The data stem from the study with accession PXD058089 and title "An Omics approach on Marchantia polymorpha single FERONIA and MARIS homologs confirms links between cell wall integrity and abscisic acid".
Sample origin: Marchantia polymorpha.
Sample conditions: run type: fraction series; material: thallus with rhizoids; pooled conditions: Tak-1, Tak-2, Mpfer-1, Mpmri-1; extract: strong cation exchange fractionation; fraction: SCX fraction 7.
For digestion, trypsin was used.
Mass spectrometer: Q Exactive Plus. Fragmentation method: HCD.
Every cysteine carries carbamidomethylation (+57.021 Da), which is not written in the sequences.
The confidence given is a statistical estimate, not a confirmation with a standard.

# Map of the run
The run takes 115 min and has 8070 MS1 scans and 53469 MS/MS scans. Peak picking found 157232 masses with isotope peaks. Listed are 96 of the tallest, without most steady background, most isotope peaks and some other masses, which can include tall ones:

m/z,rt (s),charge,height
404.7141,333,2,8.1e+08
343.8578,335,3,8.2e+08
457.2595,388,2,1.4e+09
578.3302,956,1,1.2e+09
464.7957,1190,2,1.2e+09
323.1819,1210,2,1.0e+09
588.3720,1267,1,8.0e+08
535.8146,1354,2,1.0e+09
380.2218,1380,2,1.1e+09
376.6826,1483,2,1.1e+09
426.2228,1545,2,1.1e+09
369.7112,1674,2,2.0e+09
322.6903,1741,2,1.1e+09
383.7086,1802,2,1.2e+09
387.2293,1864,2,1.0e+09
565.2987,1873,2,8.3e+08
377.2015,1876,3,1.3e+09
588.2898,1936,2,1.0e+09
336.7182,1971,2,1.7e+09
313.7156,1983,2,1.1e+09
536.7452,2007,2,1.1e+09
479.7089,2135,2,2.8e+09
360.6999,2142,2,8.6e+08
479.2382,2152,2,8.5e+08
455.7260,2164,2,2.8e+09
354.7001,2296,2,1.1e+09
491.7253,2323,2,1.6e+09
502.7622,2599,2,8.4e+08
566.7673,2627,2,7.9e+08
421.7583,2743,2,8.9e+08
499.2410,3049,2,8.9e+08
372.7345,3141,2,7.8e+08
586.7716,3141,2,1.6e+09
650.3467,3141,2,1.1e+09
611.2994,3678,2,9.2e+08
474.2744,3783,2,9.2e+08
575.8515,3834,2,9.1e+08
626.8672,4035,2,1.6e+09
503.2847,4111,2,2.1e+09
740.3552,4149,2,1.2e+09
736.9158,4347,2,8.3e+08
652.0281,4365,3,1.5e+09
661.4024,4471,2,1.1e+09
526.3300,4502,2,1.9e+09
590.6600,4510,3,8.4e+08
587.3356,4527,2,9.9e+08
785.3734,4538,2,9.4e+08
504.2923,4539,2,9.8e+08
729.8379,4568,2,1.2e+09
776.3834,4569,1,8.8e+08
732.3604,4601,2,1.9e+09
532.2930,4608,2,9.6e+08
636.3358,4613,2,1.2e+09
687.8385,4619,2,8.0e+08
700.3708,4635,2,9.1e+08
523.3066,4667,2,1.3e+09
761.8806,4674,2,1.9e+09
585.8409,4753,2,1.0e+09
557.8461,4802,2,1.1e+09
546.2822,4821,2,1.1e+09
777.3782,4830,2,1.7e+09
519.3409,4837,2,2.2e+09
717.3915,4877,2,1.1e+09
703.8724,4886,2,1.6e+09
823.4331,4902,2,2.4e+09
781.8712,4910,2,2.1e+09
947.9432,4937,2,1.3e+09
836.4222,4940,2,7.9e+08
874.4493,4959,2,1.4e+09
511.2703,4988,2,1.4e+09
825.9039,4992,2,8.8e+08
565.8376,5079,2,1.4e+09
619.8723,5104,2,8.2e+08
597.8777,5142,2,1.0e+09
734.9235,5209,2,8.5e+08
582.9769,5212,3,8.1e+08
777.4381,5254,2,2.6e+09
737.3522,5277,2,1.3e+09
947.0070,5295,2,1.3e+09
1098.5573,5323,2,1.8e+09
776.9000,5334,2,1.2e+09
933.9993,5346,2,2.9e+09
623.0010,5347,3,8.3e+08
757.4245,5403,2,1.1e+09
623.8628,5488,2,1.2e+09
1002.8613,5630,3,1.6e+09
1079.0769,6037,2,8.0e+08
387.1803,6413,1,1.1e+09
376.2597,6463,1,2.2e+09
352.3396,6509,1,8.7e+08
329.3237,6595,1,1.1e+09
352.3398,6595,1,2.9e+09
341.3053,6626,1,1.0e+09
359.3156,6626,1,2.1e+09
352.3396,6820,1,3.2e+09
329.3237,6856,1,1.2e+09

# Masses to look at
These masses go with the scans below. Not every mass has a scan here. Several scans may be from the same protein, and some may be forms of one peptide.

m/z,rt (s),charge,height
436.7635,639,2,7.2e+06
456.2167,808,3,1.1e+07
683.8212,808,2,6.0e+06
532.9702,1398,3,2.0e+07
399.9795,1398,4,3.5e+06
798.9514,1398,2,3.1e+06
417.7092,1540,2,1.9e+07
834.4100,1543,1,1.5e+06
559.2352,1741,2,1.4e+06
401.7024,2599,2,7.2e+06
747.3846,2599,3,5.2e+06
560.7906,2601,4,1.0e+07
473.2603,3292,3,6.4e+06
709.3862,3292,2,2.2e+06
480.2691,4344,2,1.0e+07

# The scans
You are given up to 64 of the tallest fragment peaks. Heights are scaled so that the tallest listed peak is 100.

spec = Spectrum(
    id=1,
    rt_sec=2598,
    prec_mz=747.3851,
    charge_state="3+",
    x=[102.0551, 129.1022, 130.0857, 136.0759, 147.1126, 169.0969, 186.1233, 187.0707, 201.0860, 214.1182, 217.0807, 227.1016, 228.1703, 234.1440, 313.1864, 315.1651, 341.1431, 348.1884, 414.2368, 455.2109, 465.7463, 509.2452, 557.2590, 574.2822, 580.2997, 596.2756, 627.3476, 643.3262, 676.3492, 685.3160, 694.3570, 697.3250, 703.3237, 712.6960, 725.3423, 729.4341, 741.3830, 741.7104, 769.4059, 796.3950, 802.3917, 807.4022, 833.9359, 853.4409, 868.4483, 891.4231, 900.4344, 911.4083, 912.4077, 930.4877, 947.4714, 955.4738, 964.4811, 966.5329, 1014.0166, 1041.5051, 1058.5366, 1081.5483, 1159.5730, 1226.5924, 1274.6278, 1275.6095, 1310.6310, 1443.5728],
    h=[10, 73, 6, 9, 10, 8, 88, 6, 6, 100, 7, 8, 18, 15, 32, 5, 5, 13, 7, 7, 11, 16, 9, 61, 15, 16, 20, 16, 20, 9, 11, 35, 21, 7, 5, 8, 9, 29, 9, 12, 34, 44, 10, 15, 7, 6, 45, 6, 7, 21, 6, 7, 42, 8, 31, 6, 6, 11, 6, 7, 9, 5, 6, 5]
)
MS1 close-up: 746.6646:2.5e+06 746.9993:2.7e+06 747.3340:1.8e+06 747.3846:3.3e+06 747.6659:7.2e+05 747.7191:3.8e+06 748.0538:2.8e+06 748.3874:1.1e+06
Peptide call: NVVKGEPEIDTQKVEPENSK - almost certain
Annotation: 102.0551 immonium E, 129.1022 y1-H2O, 130.0857 y1-NH3, 147.1126 y1, 186.1233 a2, 187.0707 int GE, 214.1182 b2, 217.0807 int DT, 227.1016 int EP, 228.1703 int VK, 234.1440 y2, 313.1864 b3, 315.1651 int KGE, 341.1431 int PEN, 348.1884 y3, 414.2368 int VKGE, 455.2109 int PEID, 465.7463 y8²⁺, 557.2590 y5-NH3, 574.2822 y5, 580.2997 y10²⁺, 627.3476 b6, 643.3262 y17³⁺, 676.3492 y18³⁺, 685.3160 y6-H2O, 694.3570 y12²⁺, 703.3237 y6, 741.3830 precursor-H2O³⁺, 741.7104 precursor-NH3³⁺, 769.4059 b14²⁺, 802.3917 y7, 807.4022 y14²⁺, 833.9359 b15²⁺, 853.4409 b8, 891.4231 y16-H2O²⁺, 900.4344 y16²⁺, 930.4877 y8, 955.4738 y17-H2O²⁺, 964.4811 y17²⁺, 966.5329 b9, 1014.0166 y18²⁺, 1058.5366 y9, 1081.5483 b10, 1274.6278 y11
Likely interfering peptide: KSSSTAYGEAEDSEVTSGGYGR, 3+, precursor 746.67. Ions: 509.2452 y5, 596.2756 y6, 697.3250 y7, 725.3423 b7, 796.3950 y8, 911.4083 b9

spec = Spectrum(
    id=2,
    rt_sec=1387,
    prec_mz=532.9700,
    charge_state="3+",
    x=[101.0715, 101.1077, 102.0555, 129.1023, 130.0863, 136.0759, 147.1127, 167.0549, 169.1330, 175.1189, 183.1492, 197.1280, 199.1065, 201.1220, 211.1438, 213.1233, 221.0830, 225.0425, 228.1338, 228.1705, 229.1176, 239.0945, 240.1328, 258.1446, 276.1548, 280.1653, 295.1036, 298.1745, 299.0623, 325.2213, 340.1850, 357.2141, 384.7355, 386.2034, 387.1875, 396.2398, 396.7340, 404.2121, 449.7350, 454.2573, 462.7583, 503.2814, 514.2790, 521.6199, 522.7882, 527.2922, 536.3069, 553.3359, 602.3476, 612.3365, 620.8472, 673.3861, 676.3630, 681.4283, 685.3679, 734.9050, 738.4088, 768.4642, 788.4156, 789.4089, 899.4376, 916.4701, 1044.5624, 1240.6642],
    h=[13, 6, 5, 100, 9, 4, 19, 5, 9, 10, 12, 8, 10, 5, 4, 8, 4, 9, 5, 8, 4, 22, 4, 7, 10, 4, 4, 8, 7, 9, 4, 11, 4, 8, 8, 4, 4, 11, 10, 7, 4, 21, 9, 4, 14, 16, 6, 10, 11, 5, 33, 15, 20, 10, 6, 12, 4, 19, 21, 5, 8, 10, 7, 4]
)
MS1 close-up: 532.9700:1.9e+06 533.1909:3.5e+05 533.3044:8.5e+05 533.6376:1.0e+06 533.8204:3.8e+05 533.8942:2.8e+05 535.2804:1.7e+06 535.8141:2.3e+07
Peptide call: KVEPVKQDAVVQEK - almost certain
Annotation: 101.0715 immonium Q, 101.1077 a1, 102.0555 immonium E, 129.1023 y1-H2O, 130.0863 y1-NH3, 147.1127 y1, 169.1330 int PV-CO, 197.1280 int PV, 201.1220 int VE-CO, 211.1438 b2-NH3, 228.1338 int VQ, 228.1705 b2, 229.1176 int VE, 258.1446 y2-H2O, 276.1548 y2, 325.2213 int PVK, 340.1850 b3-NH3, 357.2141 b3, 386.2034 y3-H2O, 387.1875 y3-NH3, 396.2398 b7-H2O²⁺, 396.7340 b7-NH3²⁺, 404.2121 y3, 449.7350 y8-H2O²⁺, 454.2573 b4, 462.7583 b8²⁺, 503.2814 y4, 514.2790 y9-NH3²⁺, 522.7882 y9²⁺, 527.2922 precursor-NH3³⁺, 536.3069 b5-NH3, 553.3359 b5, 602.3476 y5, 612.3365 y11-NH3²⁺, 620.8472 y11²⁺, 673.3861 y6, 676.3630 y12-H2O²⁺, 681.4283 b6, 685.3679 y12²⁺, 734.9050 y13²⁺, 788.4156 y7, 899.4376 y8-NH3, 916.4701 y8, 1044.5624 y9

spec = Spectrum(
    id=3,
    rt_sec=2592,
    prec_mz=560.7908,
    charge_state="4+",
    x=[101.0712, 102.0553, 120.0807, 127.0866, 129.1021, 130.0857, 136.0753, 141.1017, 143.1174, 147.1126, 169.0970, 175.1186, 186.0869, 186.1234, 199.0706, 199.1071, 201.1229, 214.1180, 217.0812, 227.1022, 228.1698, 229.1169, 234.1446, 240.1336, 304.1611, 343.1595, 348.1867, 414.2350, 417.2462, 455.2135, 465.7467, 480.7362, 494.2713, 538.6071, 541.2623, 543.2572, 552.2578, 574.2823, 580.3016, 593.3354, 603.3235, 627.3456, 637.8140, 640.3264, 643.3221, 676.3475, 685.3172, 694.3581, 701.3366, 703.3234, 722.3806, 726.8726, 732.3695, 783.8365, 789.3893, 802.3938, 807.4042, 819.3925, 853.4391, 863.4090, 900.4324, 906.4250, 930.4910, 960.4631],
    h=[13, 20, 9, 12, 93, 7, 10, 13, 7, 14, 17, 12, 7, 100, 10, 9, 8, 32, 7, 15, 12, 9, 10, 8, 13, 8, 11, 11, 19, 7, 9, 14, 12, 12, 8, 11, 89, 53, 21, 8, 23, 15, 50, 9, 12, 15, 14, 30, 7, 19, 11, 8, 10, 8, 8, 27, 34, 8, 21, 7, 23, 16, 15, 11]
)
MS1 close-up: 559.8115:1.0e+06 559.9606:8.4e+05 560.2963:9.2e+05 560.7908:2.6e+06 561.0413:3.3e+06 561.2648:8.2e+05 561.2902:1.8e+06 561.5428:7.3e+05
The same neutral mass as scan 1, in a different charge state and at about the same time. The peaks in common include scan 1's y8, y8²⁺, y10²⁺, y12²⁺, y14²⁺, y16²⁺, y17³⁺ and y18³⁺.
Peptide call: NVVKGEPEIDTQKVEPENSK - almost certain
Annotation: 101.0712 immonium Q, 102.0553 immonium E, 129.1021 y1-H2O, 130.0857 y1-NH3, 147.1126 y1, 186.1234 a2, 199.0706 int DT-H2O, 199.1071 int EP-CO, 201.1229 int ID-CO, 214.1180 b2, 217.0812 int DT, 227.1022 int EP, 228.1698 int VK, 229.1169 int ID, 234.1446 y2, 343.1595 y6-H2O²⁺, 348.1867 y3, 414.2350 int VKGE, 455.2135 int PEID, 465.7467 y8²⁺, 538.6071 y14³⁺, 574.2823 y5, 580.3016 y10²⁺, 627.3456 b6, 637.8140 y11²⁺, 643.3221 y17³⁺, 676.3475 y18³⁺, 685.3172 y6-H2O, 694.3581 y12²⁺, 703.3234 y6, 802.3938 y7, 807.4042 y14²⁺, 853.4391 b8, 863.4090 y15-NH3²⁺, 900.4324 y16²⁺, 930.4910 y8

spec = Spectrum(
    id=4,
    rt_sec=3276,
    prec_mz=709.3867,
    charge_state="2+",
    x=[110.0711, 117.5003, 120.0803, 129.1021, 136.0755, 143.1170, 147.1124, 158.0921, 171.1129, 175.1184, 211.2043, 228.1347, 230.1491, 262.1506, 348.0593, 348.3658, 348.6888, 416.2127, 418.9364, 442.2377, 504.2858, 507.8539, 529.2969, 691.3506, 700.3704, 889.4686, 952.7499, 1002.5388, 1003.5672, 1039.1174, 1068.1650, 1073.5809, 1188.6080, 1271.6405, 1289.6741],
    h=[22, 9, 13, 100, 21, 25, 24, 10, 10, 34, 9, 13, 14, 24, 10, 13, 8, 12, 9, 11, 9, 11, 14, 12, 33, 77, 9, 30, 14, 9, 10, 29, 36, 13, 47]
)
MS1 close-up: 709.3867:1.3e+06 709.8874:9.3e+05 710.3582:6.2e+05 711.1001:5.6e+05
Peptide call: KTDALGSQLLESR - almost certain
Annotation: 143.1170 int LG-CO, 158.0921 y1-NH3, 171.1129 int LG, 175.1184 y1, 230.1491 b2, 262.1506 y2, 416.2127 b4, 529.2969 b5, 700.3704 precursor-H2O²⁺, 889.4686 y8, 1002.5388 y9, 1073.5809 y10, 1188.6080 y11, 1271.6405 y12-H2O, 1289.6741 y12

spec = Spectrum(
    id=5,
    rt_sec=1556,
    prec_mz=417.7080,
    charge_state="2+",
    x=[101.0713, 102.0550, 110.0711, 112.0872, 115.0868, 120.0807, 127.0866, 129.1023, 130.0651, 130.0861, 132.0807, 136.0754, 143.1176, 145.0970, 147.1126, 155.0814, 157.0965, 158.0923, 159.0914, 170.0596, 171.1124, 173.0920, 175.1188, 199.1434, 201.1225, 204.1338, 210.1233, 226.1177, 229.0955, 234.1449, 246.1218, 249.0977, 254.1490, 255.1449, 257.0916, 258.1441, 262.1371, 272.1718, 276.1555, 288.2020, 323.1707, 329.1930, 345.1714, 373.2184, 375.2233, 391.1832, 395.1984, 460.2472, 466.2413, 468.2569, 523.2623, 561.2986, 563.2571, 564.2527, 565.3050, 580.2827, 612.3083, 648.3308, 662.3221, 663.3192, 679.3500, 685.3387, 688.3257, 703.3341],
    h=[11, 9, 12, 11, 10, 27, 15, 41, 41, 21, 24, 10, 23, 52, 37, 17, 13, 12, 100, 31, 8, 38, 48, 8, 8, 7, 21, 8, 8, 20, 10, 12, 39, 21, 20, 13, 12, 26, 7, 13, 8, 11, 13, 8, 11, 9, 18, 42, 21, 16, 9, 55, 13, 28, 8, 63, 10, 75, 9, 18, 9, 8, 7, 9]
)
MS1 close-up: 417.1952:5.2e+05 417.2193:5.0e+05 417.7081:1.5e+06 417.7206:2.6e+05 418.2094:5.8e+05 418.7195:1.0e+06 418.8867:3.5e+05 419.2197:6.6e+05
Peptide call: WSTSTPR - almost certain
Annotation: 112.0872 immonium R-NH3, 158.0923 y1-NH3, 159.0914 immonium W, 175.1188 y1, 246.1218 a2, 255.1449 y2-NH3, 272.1718 y2, 373.2184 y3, 460.2472 y4, 561.2986 y5, 648.3308 y6

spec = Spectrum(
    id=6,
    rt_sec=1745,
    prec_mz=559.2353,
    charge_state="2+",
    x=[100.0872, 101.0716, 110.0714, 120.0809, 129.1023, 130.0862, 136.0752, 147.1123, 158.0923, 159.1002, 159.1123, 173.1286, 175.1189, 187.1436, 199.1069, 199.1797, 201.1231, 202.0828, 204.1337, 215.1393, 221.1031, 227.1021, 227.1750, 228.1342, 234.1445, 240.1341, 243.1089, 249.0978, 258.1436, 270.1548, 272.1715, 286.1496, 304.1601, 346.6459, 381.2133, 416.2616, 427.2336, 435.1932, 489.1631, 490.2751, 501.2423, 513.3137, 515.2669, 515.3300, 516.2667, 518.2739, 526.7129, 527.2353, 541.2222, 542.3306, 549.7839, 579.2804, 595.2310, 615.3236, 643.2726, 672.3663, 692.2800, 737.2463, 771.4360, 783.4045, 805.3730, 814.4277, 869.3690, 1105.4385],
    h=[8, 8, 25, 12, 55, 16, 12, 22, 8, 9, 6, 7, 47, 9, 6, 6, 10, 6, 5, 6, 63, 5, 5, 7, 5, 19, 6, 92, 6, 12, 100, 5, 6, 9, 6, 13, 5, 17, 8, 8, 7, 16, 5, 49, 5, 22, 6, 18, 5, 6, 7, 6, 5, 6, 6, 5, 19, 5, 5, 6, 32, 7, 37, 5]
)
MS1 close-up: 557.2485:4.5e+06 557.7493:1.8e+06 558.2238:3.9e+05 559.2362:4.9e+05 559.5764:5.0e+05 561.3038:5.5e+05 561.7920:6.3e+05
Peptide call: [Gln->pyro-Glu]-QHPEM[Oxidation]DFSK - almost certain
Annotation: 101.0716 immonium Q, 110.0714 immonium H, 120.0809 immonium F, 129.1023 y1-H2O, 130.0862 y1-NH3, 147.1123 y1, 221.1031 a2, 234.1445 y2, 249.0978 b2, 381.2133 y3, 435.1932 y7²⁺, 489.1631 int PEM[Oxidation]D, 527.2353 precursor-CH4SO²⁺, 579.2804 y5-CH4SO, 643.2726 y5, 737.2463 b6, 805.3730 y7-CH4SO, 869.3690 y7
Likely interfering peptide: KGNAFPPANSPCCQK, 3+, precursor 559.26. Ions: 518.2739 b5, 595.2310 y4, 615.3236 b6, 692.2800 y5

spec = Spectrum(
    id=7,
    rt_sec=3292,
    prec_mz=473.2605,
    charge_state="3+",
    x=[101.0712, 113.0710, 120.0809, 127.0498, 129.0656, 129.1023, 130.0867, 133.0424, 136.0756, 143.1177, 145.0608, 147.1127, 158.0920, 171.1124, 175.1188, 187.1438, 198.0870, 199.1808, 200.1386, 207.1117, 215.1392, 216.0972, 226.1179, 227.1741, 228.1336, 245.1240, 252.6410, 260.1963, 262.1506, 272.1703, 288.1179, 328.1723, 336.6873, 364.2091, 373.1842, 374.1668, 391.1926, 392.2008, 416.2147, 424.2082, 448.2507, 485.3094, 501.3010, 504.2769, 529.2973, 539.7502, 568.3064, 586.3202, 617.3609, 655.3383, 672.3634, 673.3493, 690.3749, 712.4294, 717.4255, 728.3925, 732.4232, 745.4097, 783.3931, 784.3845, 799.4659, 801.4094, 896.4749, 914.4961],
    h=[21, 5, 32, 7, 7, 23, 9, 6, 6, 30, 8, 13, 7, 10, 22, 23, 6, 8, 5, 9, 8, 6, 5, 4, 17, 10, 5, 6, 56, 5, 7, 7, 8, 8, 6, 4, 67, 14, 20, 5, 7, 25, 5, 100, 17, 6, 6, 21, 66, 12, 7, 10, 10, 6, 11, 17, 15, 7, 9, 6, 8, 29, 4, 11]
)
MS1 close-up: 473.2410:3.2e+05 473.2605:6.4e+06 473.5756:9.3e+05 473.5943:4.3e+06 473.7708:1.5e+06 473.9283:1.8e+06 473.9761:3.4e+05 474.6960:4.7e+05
Same neutral mass as scan 4, in a different charge state and at about the same time. Shared peaks include that scan's b4, b5, y1 and y2.
Peptide call: KTDALGSQLLESR - almost certain
Annotation: 101.0712 immonium Q, 127.0498 int GS-H2O, 143.1177 int LG-CO, 145.0608 int GS, 158.0920 y1-NH3, 171.1124 int LG, 175.1188 y1, 198.0870 int SQ-H2O, 199.1808 int LL-CO, 216.0972 int SQ, 227.1741 int LL, 245.1240 y2-NH3, 252.6410 y4²⁺, 262.1506 y2, 288.1179 int TDA, 328.1723 b7-H2O²⁺, 364.2091 y6-H2O²⁺, 373.1842 y3-H2O, 374.1668 y3-NH3, 391.1926 y3, 392.2008 b8-H2O²⁺, 416.2147 b4, 501.3010 a5, 504.2769 y4, 529.2973 b5, 568.3064 b6-H2O, 586.3202 b6, 617.3609 y5, 655.3383 b7-H2O, 673.3493 b7, 728.3925 y6-NH3, 783.3931 b8-H2O, 784.3845 b8-NH3, 801.4094 b8, 896.4749 b9-H2O, 914.4961 b9

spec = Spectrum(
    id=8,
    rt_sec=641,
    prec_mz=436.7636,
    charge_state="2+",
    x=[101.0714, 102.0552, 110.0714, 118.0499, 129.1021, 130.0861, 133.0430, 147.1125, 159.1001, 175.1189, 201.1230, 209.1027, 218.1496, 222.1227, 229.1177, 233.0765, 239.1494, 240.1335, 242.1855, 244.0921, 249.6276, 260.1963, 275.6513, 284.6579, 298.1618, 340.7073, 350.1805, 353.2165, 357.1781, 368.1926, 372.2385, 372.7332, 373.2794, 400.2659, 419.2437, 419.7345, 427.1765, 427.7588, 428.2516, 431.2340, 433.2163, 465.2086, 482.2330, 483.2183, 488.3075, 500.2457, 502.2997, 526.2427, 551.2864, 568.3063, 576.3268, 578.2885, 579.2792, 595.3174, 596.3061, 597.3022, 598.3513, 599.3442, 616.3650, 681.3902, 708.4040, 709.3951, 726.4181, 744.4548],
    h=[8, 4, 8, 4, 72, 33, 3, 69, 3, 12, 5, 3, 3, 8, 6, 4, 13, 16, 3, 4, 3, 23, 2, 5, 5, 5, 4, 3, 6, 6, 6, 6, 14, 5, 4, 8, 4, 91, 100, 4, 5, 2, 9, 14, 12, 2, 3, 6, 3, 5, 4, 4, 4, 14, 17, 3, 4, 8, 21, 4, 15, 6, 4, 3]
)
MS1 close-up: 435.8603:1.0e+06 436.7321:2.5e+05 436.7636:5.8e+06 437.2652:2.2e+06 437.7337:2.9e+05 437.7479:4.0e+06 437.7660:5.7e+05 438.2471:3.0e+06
Peptide call: QKQDILK - almost certain
Annotation: 101.0714 a1, 129.1021 y1-H2O, 130.0861 y1-NH3, 147.1125 y1, 201.1230 int DI-CO, 229.1177 int DI, 239.1494 b2-H2O, 240.1335 b2-NH3, 242.1855 y2-H2O, 244.0921 int QD, 260.1963 y2, 298.1618 b5-H2O²⁺, 357.1781 int QDI, 368.1926 b3-NH3, 372.7332 y6²⁺, 373.2794 y3, 427.7588 precursor-H2O²⁺, 428.2516 precursor-NH3²⁺, 482.2330 b4-H2O, 483.2183 b4-NH3, 488.3075 y4, 500.2457 b4, 595.3174 b5-H2O, 596.3061 b5-NH3, 598.3513 y5-H2O, 599.3442 y5-NH3, 616.3650 y5, 708.4040 b6-H2O, 726.4181 b6, 744.4548 y6

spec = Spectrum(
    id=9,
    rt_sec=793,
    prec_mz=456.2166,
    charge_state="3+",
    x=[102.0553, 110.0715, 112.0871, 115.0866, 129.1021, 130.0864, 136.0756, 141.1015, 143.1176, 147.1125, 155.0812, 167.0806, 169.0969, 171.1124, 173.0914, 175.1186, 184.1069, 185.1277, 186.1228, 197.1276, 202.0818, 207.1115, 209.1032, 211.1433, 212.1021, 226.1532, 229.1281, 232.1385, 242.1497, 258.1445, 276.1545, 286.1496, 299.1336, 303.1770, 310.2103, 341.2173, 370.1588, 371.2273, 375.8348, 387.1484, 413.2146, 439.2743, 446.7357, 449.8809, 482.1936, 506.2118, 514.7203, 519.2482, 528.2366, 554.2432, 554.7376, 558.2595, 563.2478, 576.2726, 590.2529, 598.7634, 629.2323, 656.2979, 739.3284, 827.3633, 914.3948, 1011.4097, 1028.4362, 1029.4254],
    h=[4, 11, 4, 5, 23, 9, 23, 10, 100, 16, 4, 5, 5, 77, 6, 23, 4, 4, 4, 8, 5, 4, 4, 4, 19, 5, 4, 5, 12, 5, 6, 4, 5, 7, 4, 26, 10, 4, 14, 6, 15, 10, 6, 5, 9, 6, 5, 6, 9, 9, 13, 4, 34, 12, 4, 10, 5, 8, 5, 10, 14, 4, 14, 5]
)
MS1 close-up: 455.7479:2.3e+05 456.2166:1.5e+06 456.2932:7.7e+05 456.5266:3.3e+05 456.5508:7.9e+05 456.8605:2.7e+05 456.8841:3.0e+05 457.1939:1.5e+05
Peptide call: GLAPNSGNGADHEK - almost certain
Annotation: 102.0553 immonium E, 110.0715 immonium H, 129.1021 y1-H2O, 130.0864 y1-NH3, 141.1015 int AP-CO, 143.1176 a2, 147.1125 y1, 169.0969 int AP, 171.1124 b2, 184.1069 int PN-CO, 185.1277 int LA, 202.0818 int NS, 207.1115 y3²⁺, 212.1021 int PN, 242.1497 b3, 258.1445 y2-H2O, 276.1545 y2, 299.1336 int PNS, 375.8348 y11³⁺, 413.2146 y3, 506.2118 y10-NH3²⁺, 514.7203 y10²⁺, 528.2366 y4, 554.2432 y11-H2O²⁺, 554.7376 y11-NH3²⁺, 563.2478 y11²⁺, 590.2529 y12-NH3²⁺, 598.7634 y12²⁺, 656.2979 y6, 827.3633 y8, 914.3948 y9, 1011.4097 y10-NH3, 1028.4362 y10
Likely interfering peptide: HAASDM[Oxidation]YGSEAGR, 3+, precursor 456.53. Ions: 175.1186 y1, 209.1032 b2, 232.1385 y2, 303.1770 y3, 519.2482 y5, 576.2726 y6, 629.2323 b6

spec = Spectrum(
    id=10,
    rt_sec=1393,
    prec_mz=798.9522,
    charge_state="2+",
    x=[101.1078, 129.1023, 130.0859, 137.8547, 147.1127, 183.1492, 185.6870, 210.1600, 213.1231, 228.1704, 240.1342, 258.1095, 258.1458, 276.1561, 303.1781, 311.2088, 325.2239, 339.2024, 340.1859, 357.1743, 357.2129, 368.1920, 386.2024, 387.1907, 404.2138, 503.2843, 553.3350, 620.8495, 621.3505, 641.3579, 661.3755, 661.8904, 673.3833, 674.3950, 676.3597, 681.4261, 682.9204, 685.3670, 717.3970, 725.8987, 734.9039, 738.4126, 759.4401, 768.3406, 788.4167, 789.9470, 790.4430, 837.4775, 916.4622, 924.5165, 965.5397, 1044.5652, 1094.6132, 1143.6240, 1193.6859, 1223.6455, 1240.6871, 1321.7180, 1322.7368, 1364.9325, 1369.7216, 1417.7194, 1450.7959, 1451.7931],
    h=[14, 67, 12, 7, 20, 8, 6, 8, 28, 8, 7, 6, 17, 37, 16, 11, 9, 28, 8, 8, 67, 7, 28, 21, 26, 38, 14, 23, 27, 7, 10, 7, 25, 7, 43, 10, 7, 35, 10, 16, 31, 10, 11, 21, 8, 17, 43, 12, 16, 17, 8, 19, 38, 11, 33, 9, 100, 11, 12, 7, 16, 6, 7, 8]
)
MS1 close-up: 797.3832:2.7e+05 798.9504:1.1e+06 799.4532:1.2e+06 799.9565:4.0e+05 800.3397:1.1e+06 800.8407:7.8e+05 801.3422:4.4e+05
The same neutral mass as scan 2, in a different charge state and at about the same time. The peaks in common include scan 2's y4, y6, y7, y8, y9, y11²⁺, y12²⁺ and y13²⁺.
Peptide call: KVEPVKQDAVVQEK - almost certain
Annotation: 101.1078 a1, 129.1023 y1-H2O, 130.0859 y1-NH3, 147.1127 y1, 210.1600 b2-H2O, 228.1704 b2, 258.1095 int QE, 258.1458 y2-H2O, 276.1561 y2, 325.2239 int PVK, 339.2024 b3-H2O, 340.1859 b3-NH3, 357.1743 int VQE, 357.2129 b3, 386.2024 y3-H2O, 387.1907 y3-NH3, 404.2138 y3, 503.2843 y4, 553.3350 b5, 620.8495 y11²⁺, 621.3505 y11²⁺ 13C, 661.3755 b12²⁺, 673.3833 y6, 676.3597 y12-H2O²⁺, 681.4261 b6, 685.3670 y12²⁺, 717.3970 b13-NH3²⁺, 725.8987 b13²⁺, 734.9039 y13²⁺, 788.4167 y7, 789.9470 precursor-H2O²⁺, 790.4430 precursor-NH3²⁺, 916.4622 y8, 924.5165 b8, 1044.5652 y9, 1094.6132 b10, 1143.6240 y10, 1193.6859 b11, 1223.6455 y11-NH3, 1240.6871 y11, 1369.7216 y12, 1450.7959 b13, 1451.7931 y13-NH3

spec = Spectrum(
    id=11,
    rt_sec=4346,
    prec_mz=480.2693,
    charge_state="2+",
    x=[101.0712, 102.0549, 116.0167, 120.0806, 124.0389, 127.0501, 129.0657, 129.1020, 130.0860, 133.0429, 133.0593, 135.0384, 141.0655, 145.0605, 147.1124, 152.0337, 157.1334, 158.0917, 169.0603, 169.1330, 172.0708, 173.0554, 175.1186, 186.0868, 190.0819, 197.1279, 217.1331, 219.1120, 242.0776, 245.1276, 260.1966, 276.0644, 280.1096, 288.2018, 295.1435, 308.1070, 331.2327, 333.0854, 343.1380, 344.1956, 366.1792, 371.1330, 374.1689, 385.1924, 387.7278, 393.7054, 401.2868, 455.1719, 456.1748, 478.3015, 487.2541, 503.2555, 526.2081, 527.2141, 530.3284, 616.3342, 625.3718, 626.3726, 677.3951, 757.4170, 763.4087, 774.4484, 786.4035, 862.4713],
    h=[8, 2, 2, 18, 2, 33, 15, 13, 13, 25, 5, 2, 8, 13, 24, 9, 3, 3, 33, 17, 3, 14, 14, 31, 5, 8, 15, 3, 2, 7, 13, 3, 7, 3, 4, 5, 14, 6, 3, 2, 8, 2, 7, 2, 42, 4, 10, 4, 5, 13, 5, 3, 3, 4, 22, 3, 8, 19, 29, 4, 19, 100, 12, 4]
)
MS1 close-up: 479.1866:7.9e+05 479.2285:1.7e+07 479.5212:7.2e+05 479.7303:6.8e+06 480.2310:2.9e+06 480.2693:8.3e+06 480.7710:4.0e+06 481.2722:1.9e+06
Peptide call: GQPFELLR - almost certain
Annotation: 101.0712 immonium Q, 102.0549 immonium E, 120.0806 immonium F, 158.0917 a2, 169.0603 b2-NH3, 175.1186 y1, 186.0868 b2, 217.1331 int PF-CO, 245.1276 int PF, 288.2018 y2, 374.1689 int PFE, 387.7278 y6²⁺, 401.2868 y3, 487.2541 int PFEL, 530.3284 y4, 677.3951 y5, 757.4170 y6-NH3, 774.4484 y6

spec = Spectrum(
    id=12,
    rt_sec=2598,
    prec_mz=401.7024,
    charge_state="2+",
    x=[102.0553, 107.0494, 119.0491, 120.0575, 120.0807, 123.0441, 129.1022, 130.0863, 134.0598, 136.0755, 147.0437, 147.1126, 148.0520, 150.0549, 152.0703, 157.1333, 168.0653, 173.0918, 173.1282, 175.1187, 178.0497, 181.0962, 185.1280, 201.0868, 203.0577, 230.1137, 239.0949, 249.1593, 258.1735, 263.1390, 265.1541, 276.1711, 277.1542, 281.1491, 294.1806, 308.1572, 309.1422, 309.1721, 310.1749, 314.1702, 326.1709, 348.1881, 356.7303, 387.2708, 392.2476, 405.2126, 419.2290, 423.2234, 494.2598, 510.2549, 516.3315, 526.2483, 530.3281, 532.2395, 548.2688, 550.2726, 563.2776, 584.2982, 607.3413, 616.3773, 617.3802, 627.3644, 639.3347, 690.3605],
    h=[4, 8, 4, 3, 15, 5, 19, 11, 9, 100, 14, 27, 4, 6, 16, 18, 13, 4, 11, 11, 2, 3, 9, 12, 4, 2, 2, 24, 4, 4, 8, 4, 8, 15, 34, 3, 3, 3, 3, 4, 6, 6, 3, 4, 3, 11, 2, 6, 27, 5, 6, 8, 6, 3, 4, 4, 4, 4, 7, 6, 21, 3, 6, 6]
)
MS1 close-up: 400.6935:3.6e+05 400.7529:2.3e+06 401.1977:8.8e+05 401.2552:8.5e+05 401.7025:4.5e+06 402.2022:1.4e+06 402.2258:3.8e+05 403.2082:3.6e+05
Peptide call: VEPENSK - more likely than not
Annotation: 102.0553 immonium E, 129.1022 y1-H2O, 130.0863 y1-NH3, 147.1126 y1, 230.1137 y4-H2O²⁺, 308.1572 b3-H2O, 326.1709 b3, 348.1881 y3

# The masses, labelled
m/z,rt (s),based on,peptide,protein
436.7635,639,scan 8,QKQDILK,CS domain-containing protein (A0A176VQ92)
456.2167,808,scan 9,GLAPNSGNGADHEK,CS domain-containing protein (A0A176VQ92)
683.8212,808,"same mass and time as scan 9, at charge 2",GLAPNSGNGADHEK,CS domain-containing protein (A0A176VQ92)
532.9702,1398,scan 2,KVEPVKQDAVVQEK,CS domain-containing protein (A0A176VQ92)
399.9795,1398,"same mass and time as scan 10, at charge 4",KVEPVKQDAVVQEK,CS domain-containing protein (A0A176VQ92)
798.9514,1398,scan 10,KVEPVKQDAVVQEK,CS domain-containing protein (A0A176VQ92)
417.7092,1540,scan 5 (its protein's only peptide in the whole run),WSTSTPR,eIF-4F 25 kDa subunit (A0A176WBP8) (rests on one peptide)
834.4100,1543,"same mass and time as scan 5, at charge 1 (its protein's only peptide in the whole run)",WSTSTPR,eIF-4F 25 kDa subunit (A0A176WBP8) (rests on one peptide)
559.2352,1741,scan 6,[Gln->pyro-Glu]-QHPEM[Oxidation]DFSK,CS domain-containing protein (A0A176VQ92)
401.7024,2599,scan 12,VEPENSK (uncertain),"CS domain-containing protein (A0A176VQ92), if the peptide is right"
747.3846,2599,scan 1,NVVKGEPEIDTQKVEPENSK,CS domain-containing protein (A0A176VQ92)
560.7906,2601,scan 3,NVVKGEPEIDTQKVEPENSK,CS domain-containing protein (A0A176VQ92)
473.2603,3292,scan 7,KTDALGSQLLESR,CS domain-containing protein (A0A176VQ92)
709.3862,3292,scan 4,KTDALGSQLLESR,CS domain-containing protein (A0A176VQ92)
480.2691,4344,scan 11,GQPFELLR,CS domain-containing protein (A0A176VQ92)

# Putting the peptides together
- Scans 1, 2, 3, 4, 6, 7, 8, 9, 10 and 11: 7 peptides of CS domain-containing protein (AXG93_4697s1080, A0A176VQ92). These scans cover residues 62-69, 78-90, 124-137, 177-190, 273-292, 325-331 and 336-344 of its 348 residues. Scan 12 may belong here too.